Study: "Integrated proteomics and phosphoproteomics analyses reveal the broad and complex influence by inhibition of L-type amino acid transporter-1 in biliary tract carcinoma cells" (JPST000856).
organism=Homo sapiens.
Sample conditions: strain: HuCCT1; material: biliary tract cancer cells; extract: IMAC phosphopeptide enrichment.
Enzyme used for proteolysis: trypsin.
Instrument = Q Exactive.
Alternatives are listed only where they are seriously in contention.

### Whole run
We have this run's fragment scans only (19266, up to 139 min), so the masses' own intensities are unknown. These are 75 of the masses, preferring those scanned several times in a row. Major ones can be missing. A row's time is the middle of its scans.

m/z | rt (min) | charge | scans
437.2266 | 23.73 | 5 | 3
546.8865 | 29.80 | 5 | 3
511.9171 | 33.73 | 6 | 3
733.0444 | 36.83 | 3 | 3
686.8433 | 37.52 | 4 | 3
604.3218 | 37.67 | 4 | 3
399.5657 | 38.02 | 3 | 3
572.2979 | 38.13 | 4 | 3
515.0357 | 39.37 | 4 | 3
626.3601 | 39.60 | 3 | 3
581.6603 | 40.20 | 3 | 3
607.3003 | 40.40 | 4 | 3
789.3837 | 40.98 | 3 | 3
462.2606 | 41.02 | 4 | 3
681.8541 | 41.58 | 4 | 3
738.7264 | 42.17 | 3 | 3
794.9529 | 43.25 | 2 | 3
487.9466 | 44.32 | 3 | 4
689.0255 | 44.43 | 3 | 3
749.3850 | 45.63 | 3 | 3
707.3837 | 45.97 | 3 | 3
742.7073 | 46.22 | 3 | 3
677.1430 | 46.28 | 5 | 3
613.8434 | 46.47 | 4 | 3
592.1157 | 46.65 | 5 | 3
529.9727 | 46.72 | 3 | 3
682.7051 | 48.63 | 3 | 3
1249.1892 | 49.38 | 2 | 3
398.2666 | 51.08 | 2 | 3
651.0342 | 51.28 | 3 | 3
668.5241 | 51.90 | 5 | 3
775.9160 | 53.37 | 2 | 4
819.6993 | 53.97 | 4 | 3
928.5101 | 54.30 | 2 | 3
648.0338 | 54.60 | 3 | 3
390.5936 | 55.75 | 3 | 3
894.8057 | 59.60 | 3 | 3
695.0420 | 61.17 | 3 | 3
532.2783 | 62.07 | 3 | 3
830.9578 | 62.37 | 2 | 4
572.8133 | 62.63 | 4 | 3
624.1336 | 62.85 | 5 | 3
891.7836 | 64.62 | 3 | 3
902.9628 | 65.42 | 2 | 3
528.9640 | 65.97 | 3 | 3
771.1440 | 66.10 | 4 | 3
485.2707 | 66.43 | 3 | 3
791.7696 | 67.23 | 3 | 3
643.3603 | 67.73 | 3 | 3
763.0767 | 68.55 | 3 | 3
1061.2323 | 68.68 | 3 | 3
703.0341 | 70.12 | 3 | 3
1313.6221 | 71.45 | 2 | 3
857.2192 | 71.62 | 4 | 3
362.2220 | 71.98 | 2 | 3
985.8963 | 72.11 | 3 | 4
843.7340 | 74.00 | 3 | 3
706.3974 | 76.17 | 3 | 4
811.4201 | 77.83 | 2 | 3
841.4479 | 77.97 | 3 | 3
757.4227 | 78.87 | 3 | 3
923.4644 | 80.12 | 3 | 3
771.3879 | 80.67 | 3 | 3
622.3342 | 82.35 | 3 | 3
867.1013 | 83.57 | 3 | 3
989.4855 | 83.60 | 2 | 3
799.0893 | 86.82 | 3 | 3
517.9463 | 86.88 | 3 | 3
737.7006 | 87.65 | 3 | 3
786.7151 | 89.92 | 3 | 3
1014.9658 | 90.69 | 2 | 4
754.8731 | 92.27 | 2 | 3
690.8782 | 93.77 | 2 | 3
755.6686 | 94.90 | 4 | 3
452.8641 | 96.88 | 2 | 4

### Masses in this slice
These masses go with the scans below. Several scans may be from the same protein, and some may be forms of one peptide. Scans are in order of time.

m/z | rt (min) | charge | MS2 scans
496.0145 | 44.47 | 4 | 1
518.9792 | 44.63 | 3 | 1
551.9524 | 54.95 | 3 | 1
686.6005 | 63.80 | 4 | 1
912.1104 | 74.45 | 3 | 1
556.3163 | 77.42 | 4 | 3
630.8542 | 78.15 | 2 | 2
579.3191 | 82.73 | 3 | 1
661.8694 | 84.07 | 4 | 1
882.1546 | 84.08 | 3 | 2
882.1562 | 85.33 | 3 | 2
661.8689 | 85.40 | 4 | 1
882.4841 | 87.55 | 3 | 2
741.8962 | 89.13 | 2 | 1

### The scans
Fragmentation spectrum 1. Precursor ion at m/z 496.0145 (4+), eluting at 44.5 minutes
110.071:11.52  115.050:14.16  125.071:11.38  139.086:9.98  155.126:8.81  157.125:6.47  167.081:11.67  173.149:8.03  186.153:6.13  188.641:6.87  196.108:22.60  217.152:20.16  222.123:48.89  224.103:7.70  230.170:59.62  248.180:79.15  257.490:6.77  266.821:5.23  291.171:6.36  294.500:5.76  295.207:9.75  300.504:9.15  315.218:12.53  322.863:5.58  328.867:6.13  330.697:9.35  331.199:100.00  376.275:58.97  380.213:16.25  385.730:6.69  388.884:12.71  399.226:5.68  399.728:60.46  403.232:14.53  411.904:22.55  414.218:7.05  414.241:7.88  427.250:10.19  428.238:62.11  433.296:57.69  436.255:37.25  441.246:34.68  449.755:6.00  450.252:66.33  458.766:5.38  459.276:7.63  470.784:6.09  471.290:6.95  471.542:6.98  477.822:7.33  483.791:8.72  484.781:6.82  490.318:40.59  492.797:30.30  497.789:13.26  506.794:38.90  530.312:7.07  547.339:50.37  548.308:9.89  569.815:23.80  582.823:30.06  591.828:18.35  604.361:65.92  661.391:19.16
Fragment assignments: none
Putative peptide: no peptide assigned

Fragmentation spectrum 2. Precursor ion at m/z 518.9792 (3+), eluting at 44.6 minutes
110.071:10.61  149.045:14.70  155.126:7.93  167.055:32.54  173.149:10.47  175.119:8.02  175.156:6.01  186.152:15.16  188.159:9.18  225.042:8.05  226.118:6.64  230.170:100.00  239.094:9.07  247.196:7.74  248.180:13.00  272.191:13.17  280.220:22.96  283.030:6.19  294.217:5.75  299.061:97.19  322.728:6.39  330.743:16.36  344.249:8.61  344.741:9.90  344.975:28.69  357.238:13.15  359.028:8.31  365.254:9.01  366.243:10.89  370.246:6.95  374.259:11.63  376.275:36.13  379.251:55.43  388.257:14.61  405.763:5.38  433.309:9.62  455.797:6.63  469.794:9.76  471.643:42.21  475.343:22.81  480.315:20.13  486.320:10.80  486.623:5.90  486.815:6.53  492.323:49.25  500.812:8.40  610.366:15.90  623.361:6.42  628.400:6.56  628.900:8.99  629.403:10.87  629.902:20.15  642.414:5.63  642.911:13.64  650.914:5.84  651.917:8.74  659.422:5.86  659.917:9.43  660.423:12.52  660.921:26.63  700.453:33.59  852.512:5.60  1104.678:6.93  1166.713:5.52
Fragment assignments: {"376.275": "y1 +K[+229.1629]", "475.343": "y2 +V", "700.453": "y4 +PQ", "294.217": "b1(2+) +[+229.1629]-K[+229.1629]", "344.741": "b2(2+) +T", "379.251": "b3-98(2+)", "486.320": "precursor-98(3+)", "230.170": "tag ion"}
Putative peptide: [+229.1629]-K[+229.1629]TS[+79.9663]PQVK[+229.1629]
Posterior probability: 98%
Other contenders: -
From: Uncharacterized protein NKAPD1 (NKAPD1, Q6ZUT1)

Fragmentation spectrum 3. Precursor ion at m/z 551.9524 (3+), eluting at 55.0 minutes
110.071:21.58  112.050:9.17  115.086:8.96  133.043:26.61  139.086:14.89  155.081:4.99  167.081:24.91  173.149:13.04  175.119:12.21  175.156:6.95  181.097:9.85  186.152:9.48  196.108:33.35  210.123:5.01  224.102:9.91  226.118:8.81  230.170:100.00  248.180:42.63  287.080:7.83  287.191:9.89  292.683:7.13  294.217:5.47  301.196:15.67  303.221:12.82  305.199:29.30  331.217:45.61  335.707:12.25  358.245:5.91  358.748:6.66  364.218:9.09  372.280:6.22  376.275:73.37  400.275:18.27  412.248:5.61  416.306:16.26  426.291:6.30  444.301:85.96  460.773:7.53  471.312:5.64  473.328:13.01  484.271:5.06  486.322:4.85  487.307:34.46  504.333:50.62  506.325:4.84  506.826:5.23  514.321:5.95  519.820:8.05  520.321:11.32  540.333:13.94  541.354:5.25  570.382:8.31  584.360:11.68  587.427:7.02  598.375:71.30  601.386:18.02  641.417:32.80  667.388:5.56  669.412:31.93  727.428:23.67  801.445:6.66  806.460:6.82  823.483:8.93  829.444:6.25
Fragment assignments: {"376.275": "y1 +K[+229.1629]", "504.333": "y2 +Q", "601.386": "y3 +P", "301.196": "y3(2+)", "331.217": "b1 +[+229.1629]-T", "444.301": "b2 +L", "541.354": "b3 +P", "598.375": "b4 +G", "669.412": "b5 +A", "829.444": "b6 +C[+57.0215]", "486.322": "y2-18", "487.307": "y2-17", "584.360": "y3-17", "292.683": "y3-17(2+)", "335.707": "y4-98(2+)", "727.428": "y5-98", "364.218": "y5-98(2+)", "426.291": "b2-18", "303.221": "a1", "416.306": "a2", "570.382": "a4", "641.417": "a5", "801.445": "a6", "155.081": "internal-PG", "226.118": "internal-PQ", "133.043": "Imm-C(cam)", "230.170": "tag ion"}
Putative peptide: [+229.1629]-TLPGAC[+57.0215]GS[+79.9663]PQK[+229.1629]
Posterior probability: 99%
Other contenders: -
From: DNA repair protein REV1 (REV1, Q9UBZ9)

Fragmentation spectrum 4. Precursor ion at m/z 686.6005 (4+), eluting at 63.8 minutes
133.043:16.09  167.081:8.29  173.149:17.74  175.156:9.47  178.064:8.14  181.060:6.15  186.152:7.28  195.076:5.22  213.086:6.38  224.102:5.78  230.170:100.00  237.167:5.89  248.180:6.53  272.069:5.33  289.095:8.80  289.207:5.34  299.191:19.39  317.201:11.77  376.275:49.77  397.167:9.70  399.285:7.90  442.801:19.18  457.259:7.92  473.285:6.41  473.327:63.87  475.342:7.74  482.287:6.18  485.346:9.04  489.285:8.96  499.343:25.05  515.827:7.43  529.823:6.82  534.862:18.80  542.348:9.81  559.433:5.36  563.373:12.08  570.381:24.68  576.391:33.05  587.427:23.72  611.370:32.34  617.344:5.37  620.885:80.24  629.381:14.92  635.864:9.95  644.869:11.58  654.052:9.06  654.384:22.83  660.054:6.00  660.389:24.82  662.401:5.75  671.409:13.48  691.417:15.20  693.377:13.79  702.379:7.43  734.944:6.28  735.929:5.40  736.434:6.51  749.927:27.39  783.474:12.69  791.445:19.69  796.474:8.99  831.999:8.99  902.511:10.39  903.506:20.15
Fragment assignments: {"376.275": "y1 +K[+229.1629]", "473.327": "y2 +P", "237.167": "y2(2+)", "587.427": "b1 +[+229.1629]-K[+229.1629]", "399.285": "b3(2+) +PL", "442.801": "b4(2+) +S", "499.343": "b5(2+) +L", "534.862": "b6(2+) +A", "563.373": "b7(2+) +G", "620.885": "b8(2+) +D", "749.927": "b10(2+) +EE", "542.348": "y3-98", "629.381": "y4-98", "791.445": "b11-18(2+)", "559.433": "a1", "133.043": "Imm-C(cam)", "230.170": "tag ion"}
Putative peptide: [+229.1629]-K[+229.1629]PLSLAGDEETEC[+57.0215]QSS[+79.9663]PK[+229.1629]
Posterior probability: 90%
Other contenders: [+229.1629]-K[+229.1629]PLSLAGDEETEC[+57.0215]QS[+79.9663]SPK[+229.1629], 5%
The peaks do not settle the modification site.
From: tRNA 2'-phosphotransferase 1 (TRPT1, Q86TN4)

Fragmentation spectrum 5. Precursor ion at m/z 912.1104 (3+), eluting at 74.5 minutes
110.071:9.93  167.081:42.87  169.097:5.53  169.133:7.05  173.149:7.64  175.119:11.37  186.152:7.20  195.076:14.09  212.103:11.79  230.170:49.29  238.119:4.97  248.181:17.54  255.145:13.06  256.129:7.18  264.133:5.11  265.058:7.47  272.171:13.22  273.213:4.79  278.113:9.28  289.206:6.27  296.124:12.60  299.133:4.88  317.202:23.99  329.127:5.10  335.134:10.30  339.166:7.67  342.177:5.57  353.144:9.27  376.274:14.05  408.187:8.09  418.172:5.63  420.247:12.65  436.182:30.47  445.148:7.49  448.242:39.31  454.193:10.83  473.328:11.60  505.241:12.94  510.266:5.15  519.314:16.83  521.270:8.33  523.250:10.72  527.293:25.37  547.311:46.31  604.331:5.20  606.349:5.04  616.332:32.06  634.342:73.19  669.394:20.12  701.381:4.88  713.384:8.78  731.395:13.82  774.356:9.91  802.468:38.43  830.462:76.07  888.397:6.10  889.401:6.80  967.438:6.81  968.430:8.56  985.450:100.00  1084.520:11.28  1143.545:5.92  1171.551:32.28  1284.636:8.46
Fragment assignments: {"175.119": "y1 +R", "272.171": "y2 +P", "527.293": "y5 +PAS", "774.356": "y7 +SC[+57.0215]", "888.397": "y8 +N", "985.450": "y9 +P", "1084.520": "y10 +V", "1171.551": "y11 +S", "1284.636": "y12 +I", "317.202": "b1 +[+229.1629]-S", "448.242": "b2 +M", "547.311": "b3 +V", "634.342": "b4 +S", "731.395": "b5 +P", "830.462": "b6 +V", "255.145": "y2-17", "342.177": "y3-17", "510.266": "y5-17", "967.438": "y9-18", "968.430": "y9-17", "616.332": "b4-18", "713.384": "b5-18", "289.206": "a1", "420.247": "a2", "519.314": "a3", "606.349": "a4", "802.468": "a6", "169.097": "internal-PA", "212.103": "internal-PN", "238.119": "internal-PTG-18", "256.129": "internal-PTG", "265.058": "internal-PS[+79.9663]", "299.133": "internal-PNS", "329.127": "internal-C[+57.0215]PA", "230.170": "tag ion", "889.401": "y8 iso1"}
Putative peptide: [+229.1629]-SMVSPVPS[+79.9663]PTGTISVPNSC[+57.0215]PASPR
Posterior probability: 85%
Other contenders: [+229.1629]-SMVSPVPSPT[+79.9663]GTISVPNSC[+57.0215]PASPR, 5%; [+229.1629]-SMVSPVPSPTGT[+79.9663]ISVPNSC[+57.0215]PASPR, 5%
The peaks do not settle the modification site.
From: Forkhead box protein K1 (FOXK1, P85037)

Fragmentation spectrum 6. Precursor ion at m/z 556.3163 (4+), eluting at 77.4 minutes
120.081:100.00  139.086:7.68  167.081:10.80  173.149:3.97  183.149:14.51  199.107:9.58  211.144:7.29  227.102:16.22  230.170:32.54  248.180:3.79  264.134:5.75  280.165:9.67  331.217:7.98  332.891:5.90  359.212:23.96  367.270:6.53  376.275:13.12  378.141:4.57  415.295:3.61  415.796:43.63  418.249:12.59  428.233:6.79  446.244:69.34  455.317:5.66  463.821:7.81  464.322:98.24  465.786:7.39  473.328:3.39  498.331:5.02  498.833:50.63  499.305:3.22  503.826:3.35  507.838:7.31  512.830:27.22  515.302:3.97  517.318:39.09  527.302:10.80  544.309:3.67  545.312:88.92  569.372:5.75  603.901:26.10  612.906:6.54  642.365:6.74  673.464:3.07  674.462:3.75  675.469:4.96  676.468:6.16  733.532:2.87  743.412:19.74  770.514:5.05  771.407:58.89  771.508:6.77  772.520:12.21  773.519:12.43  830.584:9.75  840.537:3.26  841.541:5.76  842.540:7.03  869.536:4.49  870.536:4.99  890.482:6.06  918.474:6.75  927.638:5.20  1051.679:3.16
Fragment assignments: {"376.275": "y1 +K[+229.1629]", "733.532": "y2 +K[+229.1629]", "367.270": "y2(2+)", "830.584": "y3 +P", "415.796": "y3(2+)", "927.638": "y4 +P", "464.322": "y4(2+)", "359.212": "b1 +[+229.1629]-E", "446.244": "b2 +S", "545.312": "b3 +V", "642.365": "b4 +P", "771.407": "b5 +E", "918.474": "b6 +F", "498.833": "y5-98(2+)", "603.901": "y7-98(2+)", "428.233": "b2-18", "527.302": "b3-18", "331.217": "a1", "418.249": "a2", "517.318": "a3", "743.412": "a5", "890.482": "a6", "183.149": "internal-PL-28", "199.107": "internal-PE-28", "211.144": "internal-PL", "227.102": "internal-PE", "378.141": "internal-PLS[+79.9663]", "455.317": "internal-PK[+229.1629]", "120.081": "Imm-F", "230.170": "tag ion"}
Putative peptide: [+229.1629]-ESVPEFPLS[+79.9663]PPK[+229.1629]K[+229.1629]
Posterior probability: 99%
Other contenders: -
From: Stathmin (STMN1, P16949)

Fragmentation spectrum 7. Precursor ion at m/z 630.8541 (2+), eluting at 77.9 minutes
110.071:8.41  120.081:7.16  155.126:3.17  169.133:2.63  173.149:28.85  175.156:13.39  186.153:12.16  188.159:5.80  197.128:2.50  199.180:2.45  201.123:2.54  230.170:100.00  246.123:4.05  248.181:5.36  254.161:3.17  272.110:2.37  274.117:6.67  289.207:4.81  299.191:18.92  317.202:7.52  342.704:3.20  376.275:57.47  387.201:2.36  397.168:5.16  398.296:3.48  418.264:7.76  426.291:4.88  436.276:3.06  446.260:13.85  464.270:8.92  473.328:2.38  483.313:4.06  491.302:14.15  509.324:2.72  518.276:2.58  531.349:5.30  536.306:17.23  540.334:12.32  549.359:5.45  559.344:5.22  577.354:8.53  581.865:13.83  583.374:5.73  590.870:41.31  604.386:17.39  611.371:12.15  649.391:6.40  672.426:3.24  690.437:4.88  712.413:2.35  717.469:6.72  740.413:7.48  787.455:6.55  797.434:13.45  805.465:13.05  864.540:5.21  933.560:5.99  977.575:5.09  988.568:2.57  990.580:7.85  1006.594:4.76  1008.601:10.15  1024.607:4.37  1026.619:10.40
Fragment assignments: {"376.275": "y1 +K[+229.1629]", "604.386": "y3 +EV", "805.465": "y5 +NS", "787.455": "y5-18", "201.123": "a2", "230.170": "tag ion"}
Putative peptide: [+42.0106]-SVLNNSEVK[+229.1629]
Posterior probability: 35%
Other contenders: another sequence or form, 65%
From: Olfactory receptor 51A7 (OR51A7, Q8NH64), if the peptide is right

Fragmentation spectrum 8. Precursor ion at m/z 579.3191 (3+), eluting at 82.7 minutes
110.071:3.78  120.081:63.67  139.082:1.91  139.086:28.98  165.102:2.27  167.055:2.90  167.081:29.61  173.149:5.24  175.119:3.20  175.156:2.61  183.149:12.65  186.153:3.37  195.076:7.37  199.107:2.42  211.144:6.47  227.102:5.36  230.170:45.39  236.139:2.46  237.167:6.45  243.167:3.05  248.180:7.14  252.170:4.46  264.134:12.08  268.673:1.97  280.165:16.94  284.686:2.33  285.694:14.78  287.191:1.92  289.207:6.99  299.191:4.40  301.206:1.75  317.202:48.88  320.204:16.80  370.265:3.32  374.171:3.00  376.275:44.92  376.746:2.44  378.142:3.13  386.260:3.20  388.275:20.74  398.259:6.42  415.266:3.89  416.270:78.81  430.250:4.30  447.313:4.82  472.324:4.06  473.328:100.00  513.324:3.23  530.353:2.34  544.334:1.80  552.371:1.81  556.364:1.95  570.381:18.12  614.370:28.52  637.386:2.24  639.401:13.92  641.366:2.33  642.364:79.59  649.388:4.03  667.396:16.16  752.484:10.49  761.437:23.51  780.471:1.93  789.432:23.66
Fragment assignments: {"376.275": "y1 +K[+229.1629]", "473.328": "y2 +P", "237.167": "y2(2+)", "570.381": "y3 +P", "285.694": "y3(2+)", "317.202": "b1 +[+229.1629]-S", "416.270": "b2 +V", "513.324": "b3 +P", "642.364": "b4 +E", "789.432": "b5 +F", "552.371": "y3-18", "639.401": "y4-98", "320.204": "y4-98(2+)", "752.484": "y5-98", "376.746": "y5-98(2+)", "398.259": "b2-18", "289.207": "a1", "388.275": "a2", "614.370": "a4", "761.437": "a5", "183.149": "internal-PL-28", "199.107": "internal-PE-28", "211.144": "internal-PL", "227.102": "internal-PE", "374.171": "internal-PEF", "378.142": "internal-PLS[+79.9663]", "120.081": "Imm-F", "230.170": "tag ion"}
Putative peptide: [+229.1629]-SVPEFPLS[+79.9663]PPK[+229.1629]
Posterior probability: 99%
Other contenders: -
From: Stathmin (STMN1, P16949)

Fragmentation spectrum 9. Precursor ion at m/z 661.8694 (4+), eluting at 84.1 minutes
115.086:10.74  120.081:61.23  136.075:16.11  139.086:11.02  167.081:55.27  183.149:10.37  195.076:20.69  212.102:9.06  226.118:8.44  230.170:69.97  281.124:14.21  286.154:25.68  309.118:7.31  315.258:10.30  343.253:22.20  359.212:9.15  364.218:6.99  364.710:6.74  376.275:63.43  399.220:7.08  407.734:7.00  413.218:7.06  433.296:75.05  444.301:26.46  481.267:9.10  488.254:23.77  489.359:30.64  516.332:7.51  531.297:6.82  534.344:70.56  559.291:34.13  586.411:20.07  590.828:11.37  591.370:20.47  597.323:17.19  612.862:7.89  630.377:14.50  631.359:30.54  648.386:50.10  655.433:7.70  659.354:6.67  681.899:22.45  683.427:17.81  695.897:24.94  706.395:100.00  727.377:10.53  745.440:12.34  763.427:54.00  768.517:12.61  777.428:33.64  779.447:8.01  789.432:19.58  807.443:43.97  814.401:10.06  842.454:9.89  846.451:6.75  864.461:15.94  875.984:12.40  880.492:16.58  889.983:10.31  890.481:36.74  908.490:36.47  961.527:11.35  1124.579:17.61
Fragment assignments: {"376.275": "y1 +K[+229.1629]", "489.359": "y2 +L", "586.411": "y3 +P", "359.212": "b1 +[+229.1629]-E", "488.254": "b2 +E", "559.291": "b3 +A", "727.377": "b5 +PA", "590.828": "b9(2+)", "695.897": "b11(2+) +PL", "777.428": "b12(2+) +Y", "889.983": "b14(2+) +PQ", "655.433": "y4-98", "768.517": "y5-98", "531.297": "a3", "136.075": "Imm-Y", "230.170": "tag ion"}
Putative peptide: [+229.1629]-EEAPASPLRPLYPQIS[+79.9663]PLK[+229.1629]
Posterior probability: 99%
Other contenders: -
From: Forkhead box protein K1 (FOXK1, P85037)

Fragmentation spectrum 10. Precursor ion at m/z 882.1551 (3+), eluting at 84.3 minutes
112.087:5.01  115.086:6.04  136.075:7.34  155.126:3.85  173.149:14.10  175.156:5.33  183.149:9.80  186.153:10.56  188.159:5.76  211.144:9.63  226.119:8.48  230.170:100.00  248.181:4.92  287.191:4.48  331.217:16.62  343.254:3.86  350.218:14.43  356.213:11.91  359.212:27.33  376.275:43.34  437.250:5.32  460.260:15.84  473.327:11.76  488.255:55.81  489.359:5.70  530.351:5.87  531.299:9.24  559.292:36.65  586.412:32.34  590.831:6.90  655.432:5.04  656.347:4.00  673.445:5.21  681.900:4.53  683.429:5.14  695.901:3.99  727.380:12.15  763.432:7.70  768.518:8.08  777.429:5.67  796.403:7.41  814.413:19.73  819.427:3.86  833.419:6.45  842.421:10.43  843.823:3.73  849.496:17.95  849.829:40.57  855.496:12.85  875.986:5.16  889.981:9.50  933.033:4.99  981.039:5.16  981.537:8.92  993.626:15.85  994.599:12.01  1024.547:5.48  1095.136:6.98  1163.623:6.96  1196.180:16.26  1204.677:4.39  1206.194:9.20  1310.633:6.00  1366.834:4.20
Same neutral mass as scan 9, in a different charge state and at about the same time. Recurring here: scan 9's b5, b9(2+), b11(2+), b12(2+), b14(2+), y1, y2 and y3.
Fragment assignments: {"376.275": "y1 +K[+229.1629]", "489.359": "y2 +L", "586.412": "y3 +P", "359.212": "b1 +[+229.1629]-E", "488.255": "b2 +E", "559.292": "b3 +A", "656.347": "b4 +P", "727.380": "b5 +A", "814.413": "b6 +S", "1024.547": "b8 +PL", "590.831": "b9(2+) +R", "695.901": "b11(2+) +PL", "777.429": "b12(2+) +Y", "889.981": "b14(2+) +PQ", "655.432": "y4-98", "768.518": "y5-98", "993.626": "y7-98", "1366.834": "y10-98", "994.599": "y16-98(2+)", "796.403": "b6-18", "1163.623": "b9-17", "981.039": "b16-98(2+)", "331.217": "a1", "460.260": "a2", "531.299": "a3", "849.496": "precursor-98(3+)", "183.149": "internal-PL-28", "211.144": "internal-PL", "226.119": "internal-PQ", "112.087": "Imm-R-17", "136.075": "Imm-Y", "230.170": "tag ion", "849.829": "precursor-98(3+) iso1", "981.537": "b16-98(2+) iso1"}
Putative peptide: [+229.1629]-EEAPASPLRPLYPQIS[+79.9663]PLK[+229.1629]
Posterior probability: 99%
Other contenders: -
From: Forkhead box protein K1 (FOXK1, P85037)

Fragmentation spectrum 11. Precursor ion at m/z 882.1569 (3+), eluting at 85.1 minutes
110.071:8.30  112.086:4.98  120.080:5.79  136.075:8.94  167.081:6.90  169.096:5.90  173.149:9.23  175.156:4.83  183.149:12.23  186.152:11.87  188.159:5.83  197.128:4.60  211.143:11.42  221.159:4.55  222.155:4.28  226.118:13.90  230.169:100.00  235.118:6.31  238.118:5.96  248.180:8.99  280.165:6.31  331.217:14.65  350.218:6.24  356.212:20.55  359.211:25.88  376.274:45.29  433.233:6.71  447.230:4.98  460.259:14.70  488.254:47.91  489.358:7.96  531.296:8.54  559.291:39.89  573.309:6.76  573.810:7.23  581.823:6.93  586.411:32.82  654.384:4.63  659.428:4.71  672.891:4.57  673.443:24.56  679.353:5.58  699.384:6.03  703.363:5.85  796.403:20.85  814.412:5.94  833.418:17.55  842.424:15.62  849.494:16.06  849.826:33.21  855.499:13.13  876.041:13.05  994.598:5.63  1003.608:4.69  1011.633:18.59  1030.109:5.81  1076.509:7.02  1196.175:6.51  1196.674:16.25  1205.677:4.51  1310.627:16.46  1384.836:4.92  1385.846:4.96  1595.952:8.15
Same neutral mass as scan 9, at another charge. A modification may sit on another residue here, which would move the fragments between the two sites. Shared peaks include scan 9's b1, b2, b3, y1, y2 and y3.
Fragment assignments: {"376.274": "y1 +K[+229.1629]", "489.358": "y2 +L", "586.411": "y3 +P", "673.443": "y4 +S", "1011.633": "y7 +PQI", "1384.836": "y10 +PLY", "876.041": "y13(2+) +PLR", "359.211": "b1 +[+229.1629]-E", "488.254": "b2 +E", "559.291": "b3 +A", "1030.109": "y17-98(2+)", "796.403": "b6-98", "581.823": "b9-98(2+)", "331.217": "a1", "460.259": "a2", "531.296": "a3", "849.494": "precursor-98(3+)", "169.096": "internal-AP", "183.149": "internal-PL-28", "211.143": "internal-PL", "226.118": "internal-PQ", "112.086": "Imm-R-17", "136.075": "Imm-Y", "230.169": "tag ion", "849.826": "precursor-98(3+) iso1", "1385.846": "y10 iso1"}
Putative peptide: [+229.1629]-EEAPAS[+79.9663]PLRPLYPQISPLK[+229.1629]
Posterior probability: 99%
Other contenders: -
From: Forkhead box protein K1 (FOXK1, P85037)

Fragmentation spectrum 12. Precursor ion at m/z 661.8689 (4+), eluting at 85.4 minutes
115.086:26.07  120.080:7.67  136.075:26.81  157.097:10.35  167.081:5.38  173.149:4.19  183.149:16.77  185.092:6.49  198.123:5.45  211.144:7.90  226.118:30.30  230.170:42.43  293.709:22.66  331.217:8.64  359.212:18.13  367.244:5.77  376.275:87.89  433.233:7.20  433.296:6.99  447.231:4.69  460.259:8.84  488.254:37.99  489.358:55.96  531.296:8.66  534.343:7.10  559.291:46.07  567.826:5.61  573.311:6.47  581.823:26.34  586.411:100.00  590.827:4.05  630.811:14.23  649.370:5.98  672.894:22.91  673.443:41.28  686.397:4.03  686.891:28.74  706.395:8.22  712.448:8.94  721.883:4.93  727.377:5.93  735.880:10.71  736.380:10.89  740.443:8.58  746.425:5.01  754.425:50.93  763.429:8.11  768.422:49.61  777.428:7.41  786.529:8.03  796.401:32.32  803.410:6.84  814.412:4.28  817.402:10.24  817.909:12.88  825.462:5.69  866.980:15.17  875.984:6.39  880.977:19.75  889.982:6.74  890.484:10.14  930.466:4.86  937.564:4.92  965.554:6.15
Same precursor as scan 9. A modification may sit on another residue here, which would move the fragments between the two sites. The peaks in common include that scan's b1, b2, b3, b5, y1, y2 and y3.
Fragment assignments: {"376.275": "y1 +K[+229.1629]", "489.358": "y2 +L", "586.411": "y3 +P", "293.709": "y3(2+)", "673.443": "y4 +S", "786.529": "y5 +I", "359.212": "b1 +[+229.1629]-E", "488.254": "b2 +E", "559.291": "b3 +A", "727.377": "b5 +PA", "630.811": "b9(2+)", "735.880": "b11(2+) +PL", "796.401": "b6-98", "581.823": "b9-98(2+)", "686.891": "b11-98(2+)", "768.422": "b12-98(2+)", "880.977": "b14-98(2+)", "331.217": "a1", "460.259": "a2", "531.296": "a3", "157.097": "internal-SP-28", "167.081": "internal-SP-18", "183.149": "internal-PL-28", "185.092": "internal-SP", "198.123": "internal-PQ-28", "211.144": "internal-PL", "226.118": "internal-PQ", "367.244": "internal-PLR", "740.443": "internal-PLRPLY", "136.075": "Imm-Y", "230.170": "tag ion", "736.380": "b11(2+) iso1"}
Putative peptide: [+229.1629]-EEAPAS[+79.9663]PLRPLYPQISPLK[+229.1629]
Posterior probability: 99%
Other contenders: -
From: Forkhead box protein K1 (FOXK1, P85037)

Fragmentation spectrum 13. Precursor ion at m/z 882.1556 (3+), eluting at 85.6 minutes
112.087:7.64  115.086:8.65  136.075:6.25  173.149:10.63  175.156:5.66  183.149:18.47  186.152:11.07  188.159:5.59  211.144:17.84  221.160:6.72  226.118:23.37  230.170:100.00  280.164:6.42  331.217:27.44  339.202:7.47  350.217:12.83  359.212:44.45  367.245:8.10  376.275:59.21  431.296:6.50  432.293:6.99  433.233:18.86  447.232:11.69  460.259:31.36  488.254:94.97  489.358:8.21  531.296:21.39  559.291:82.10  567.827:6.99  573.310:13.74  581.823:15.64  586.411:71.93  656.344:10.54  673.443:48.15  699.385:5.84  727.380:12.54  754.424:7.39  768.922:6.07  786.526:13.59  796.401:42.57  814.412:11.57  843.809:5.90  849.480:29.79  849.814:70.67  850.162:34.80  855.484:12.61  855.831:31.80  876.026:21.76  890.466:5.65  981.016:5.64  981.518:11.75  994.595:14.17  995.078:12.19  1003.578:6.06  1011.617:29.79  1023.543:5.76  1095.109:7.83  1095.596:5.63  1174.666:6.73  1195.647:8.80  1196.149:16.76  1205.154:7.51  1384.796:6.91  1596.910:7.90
The same precursor as scan 10. A modification may sit on another residue here, which would move the fragments between the two sites. Shared peaks include that scan's b1, b2, b3, b4, b5, y1, y2 and y3.
Fragment assignments: {"376.275": "y1 +K[+229.1629]", "489.358": "y2 +L", "586.411": "y3 +P", "673.443": "y4 +S", "786.526": "y5 +I", "359.212": "b1 +[+229.1629]-E", "488.254": "b2 +E", "559.291": "b3 +A", "656.344": "b4 +P", "727.380": "b5 +A", "796.401": "b6-98", "581.823": "b9-98(2+)", "331.217": "a1", "460.259": "a2", "531.296": "a3", "699.385": "a5", "183.149": "internal-PL-28", "211.144": "internal-PL", "226.118": "internal-PQ", "339.202": "internal-PQI", "367.245": "internal-PLR", "112.087": "Imm-R-17", "136.075": "Imm-Y", "230.170": "tag ion"}
Putative peptide: [+229.1629]-EEAPAS[+79.9663]PLRPLYPQISPLK[+229.1629]
Posterior probability: 99%
Other contenders: -
From: Forkhead box protein K1 (FOXK1, P85037)

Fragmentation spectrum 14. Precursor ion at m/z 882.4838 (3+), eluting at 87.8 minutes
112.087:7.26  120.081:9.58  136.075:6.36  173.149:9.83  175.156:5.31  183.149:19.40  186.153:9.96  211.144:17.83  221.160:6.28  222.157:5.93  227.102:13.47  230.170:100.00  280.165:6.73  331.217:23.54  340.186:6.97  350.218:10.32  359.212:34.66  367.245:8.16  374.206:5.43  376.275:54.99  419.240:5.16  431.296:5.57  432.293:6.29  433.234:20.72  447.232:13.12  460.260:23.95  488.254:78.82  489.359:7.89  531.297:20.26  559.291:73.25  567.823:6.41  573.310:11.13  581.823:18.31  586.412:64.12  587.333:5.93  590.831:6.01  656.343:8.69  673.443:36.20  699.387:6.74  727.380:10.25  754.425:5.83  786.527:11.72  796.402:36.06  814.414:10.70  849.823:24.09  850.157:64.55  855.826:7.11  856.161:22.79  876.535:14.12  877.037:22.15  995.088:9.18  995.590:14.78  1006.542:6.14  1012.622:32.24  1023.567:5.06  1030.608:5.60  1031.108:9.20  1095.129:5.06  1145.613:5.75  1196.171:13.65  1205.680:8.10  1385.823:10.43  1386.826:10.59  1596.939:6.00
Against scan 11, this peptide measures about 0.98 Da heavier. Shared peaks include that scan's b1, b2, b3, y1, y2, y3 and y4. Shifted by that mass: scan 11's y7 to 1012.622.
Fragment assignments: {"376.275": "y1 +K[+229.1629]", "489.359": "y2 +L", "586.412": "y3 +P", "673.443": "y4 +S", "786.527": "y5 +I", "1012.622": "y7 +PQ[+0.9840]", "359.212": "b1 +[+229.1629]-E", "488.254": "b2 +E", "559.291": "b3 +A", "656.343": "b4 +P", "727.380": "b5 +A", "814.414": "b6 +S", "590.831": "b9(2+) +PLR", "995.590": "y7-17", "796.402": "b6-18", "1006.542": "b8-18", "581.823": "b9-18(2+)", "331.217": "a1", "460.260": "a2", "531.297": "a3", "699.387": "a5", "849.823": "precursor-98(3+)", "183.149": "internal-PL-28", "211.144": "internal-PL", "227.102": "internal-PQ[+0.9840]", "340.186": "internal-PQ[+0.9840]I", "367.245": "internal-PLR", "112.087": "Imm-R-17", "136.075": "Imm-Y", "230.170": "tag ion", "850.157": "precursor-98(3+) iso1"}
Putative peptide: [+229.1629]-EEAPASPLRPLY[+79.9663]PQ[+0.9840]ISPLK[+229.1629]
Posterior probability: 60%
Other contenders: [+229.1629]-EEAPAS[+79.9663]PLRPLYPQISPLK[+229.1629] with an M+1 precursor, 25%; another sequence or form, 15%
From: Forkhead box protein K1 (FOXK1, P85037)

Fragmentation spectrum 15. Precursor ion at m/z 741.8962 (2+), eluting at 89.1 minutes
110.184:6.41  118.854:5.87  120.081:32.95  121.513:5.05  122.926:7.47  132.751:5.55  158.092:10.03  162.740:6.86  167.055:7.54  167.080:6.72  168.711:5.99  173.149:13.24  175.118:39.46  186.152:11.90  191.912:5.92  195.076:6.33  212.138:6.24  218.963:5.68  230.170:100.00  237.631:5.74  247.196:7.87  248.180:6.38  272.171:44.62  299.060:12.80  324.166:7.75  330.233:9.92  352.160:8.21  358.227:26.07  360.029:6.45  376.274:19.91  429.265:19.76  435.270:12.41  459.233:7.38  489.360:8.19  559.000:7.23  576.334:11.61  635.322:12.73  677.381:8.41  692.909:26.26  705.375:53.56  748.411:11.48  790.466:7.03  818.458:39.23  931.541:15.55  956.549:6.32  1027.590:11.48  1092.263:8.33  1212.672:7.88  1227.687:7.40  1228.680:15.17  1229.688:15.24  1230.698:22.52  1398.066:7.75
Fragment assignments: {"175.118": "y1 +R", "272.171": "y2 +P", "358.227": "b1 +[+229.1629]-Q", "429.265": "b2 +A", "576.334": "b3 +F", "705.375": "b4 +E", "818.458": "b5 +L", "931.541": "b6 +I", "158.092": "y1-17", "324.166": "y5-18(2+)", "956.549": "y8-98", "1027.590": "b7-17", "330.233": "a1", "677.381": "a4", "790.466": "a5", "692.909": "precursor-98(2+)", "120.081": "Imm-F", "230.170": "tag ion"}
Putative peptide: [+229.1629]-QAFELILS[+79.9663]PR
Posterior probability: 99%
Other contenders: -
From: Stathmin (STMN1, P16949)

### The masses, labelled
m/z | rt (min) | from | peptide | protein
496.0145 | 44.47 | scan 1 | not assigned | -
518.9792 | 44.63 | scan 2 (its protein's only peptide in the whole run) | [+229.1629]-K[+229.1629]TS[+79.9663]PQVK[+229.1629] | NKAPD1 (rests on one peptide)
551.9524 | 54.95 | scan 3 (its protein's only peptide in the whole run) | [+229.1629]-TLPGAC[+57.0215]GS[+79.9663]PQK[+229.1629] | REV1 (rests on one peptide)
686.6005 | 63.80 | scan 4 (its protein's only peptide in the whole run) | [+229.1629]-K[+229.1629]PLSLAGDEETEC[+57.0215]QSS[+79.9663]PK[+229.1629] (site uncertain) | TRPT1 (rests on one peptide)
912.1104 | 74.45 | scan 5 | [+229.1629]-SMVSPVPS[+79.9663]PTGTISVPNSC[+57.0215]PASPR (site uncertain) | FOXK1
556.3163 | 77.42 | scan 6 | [+229.1629]-ESVPEFPLS[+79.9663]PPK[+229.1629]K[+229.1629] | STMN1
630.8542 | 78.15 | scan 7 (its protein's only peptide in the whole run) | [+42.0106]-SVLNNSEVK[+229.1629] (only a guess) | OR51A7, if the peptide is right (rests on one peptide)
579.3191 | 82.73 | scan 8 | [+229.1629]-SVPEFPLS[+79.9663]PPK[+229.1629] | STMN1
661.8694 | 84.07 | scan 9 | [+229.1629]-EEAPASPLRPLYPQIS[+79.9663]PLK[+229.1629] | FOXK1
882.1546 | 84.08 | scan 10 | [+229.1629]-EEAPASPLRPLYPQIS[+79.9663]PLK[+229.1629] | FOXK1
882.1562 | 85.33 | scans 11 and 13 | [+229.1629]-EEAPAS[+79.9663]PLRPLYPQISPLK[+229.1629] | FOXK1
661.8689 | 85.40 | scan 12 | [+229.1629]-EEAPAS[+79.9663]PLRPLYPQISPLK[+229.1629] | FOXK1
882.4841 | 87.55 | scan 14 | [+229.1629]-EEAPASPLRPLY[+79.9663]PQ[+0.9840]ISPLK[+229.1629] (modification uncertain) | FOXK1
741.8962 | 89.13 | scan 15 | [+229.1629]-QAFELILS[+79.9663]PR | STMN1

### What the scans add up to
- Scans 5, 9, 10, 11, 12, 13 and 14: 2 peptides of Forkhead box protein K1 (FOXK1, P85037). These scans cover residues 208-226 and 236-259 of its 733 residues.
- Scans 6, 8 and 15: 3 peptides of Stathmin (STMN1, P16949). These scans cover residues 18-27 and 30-42 of its 149 residues.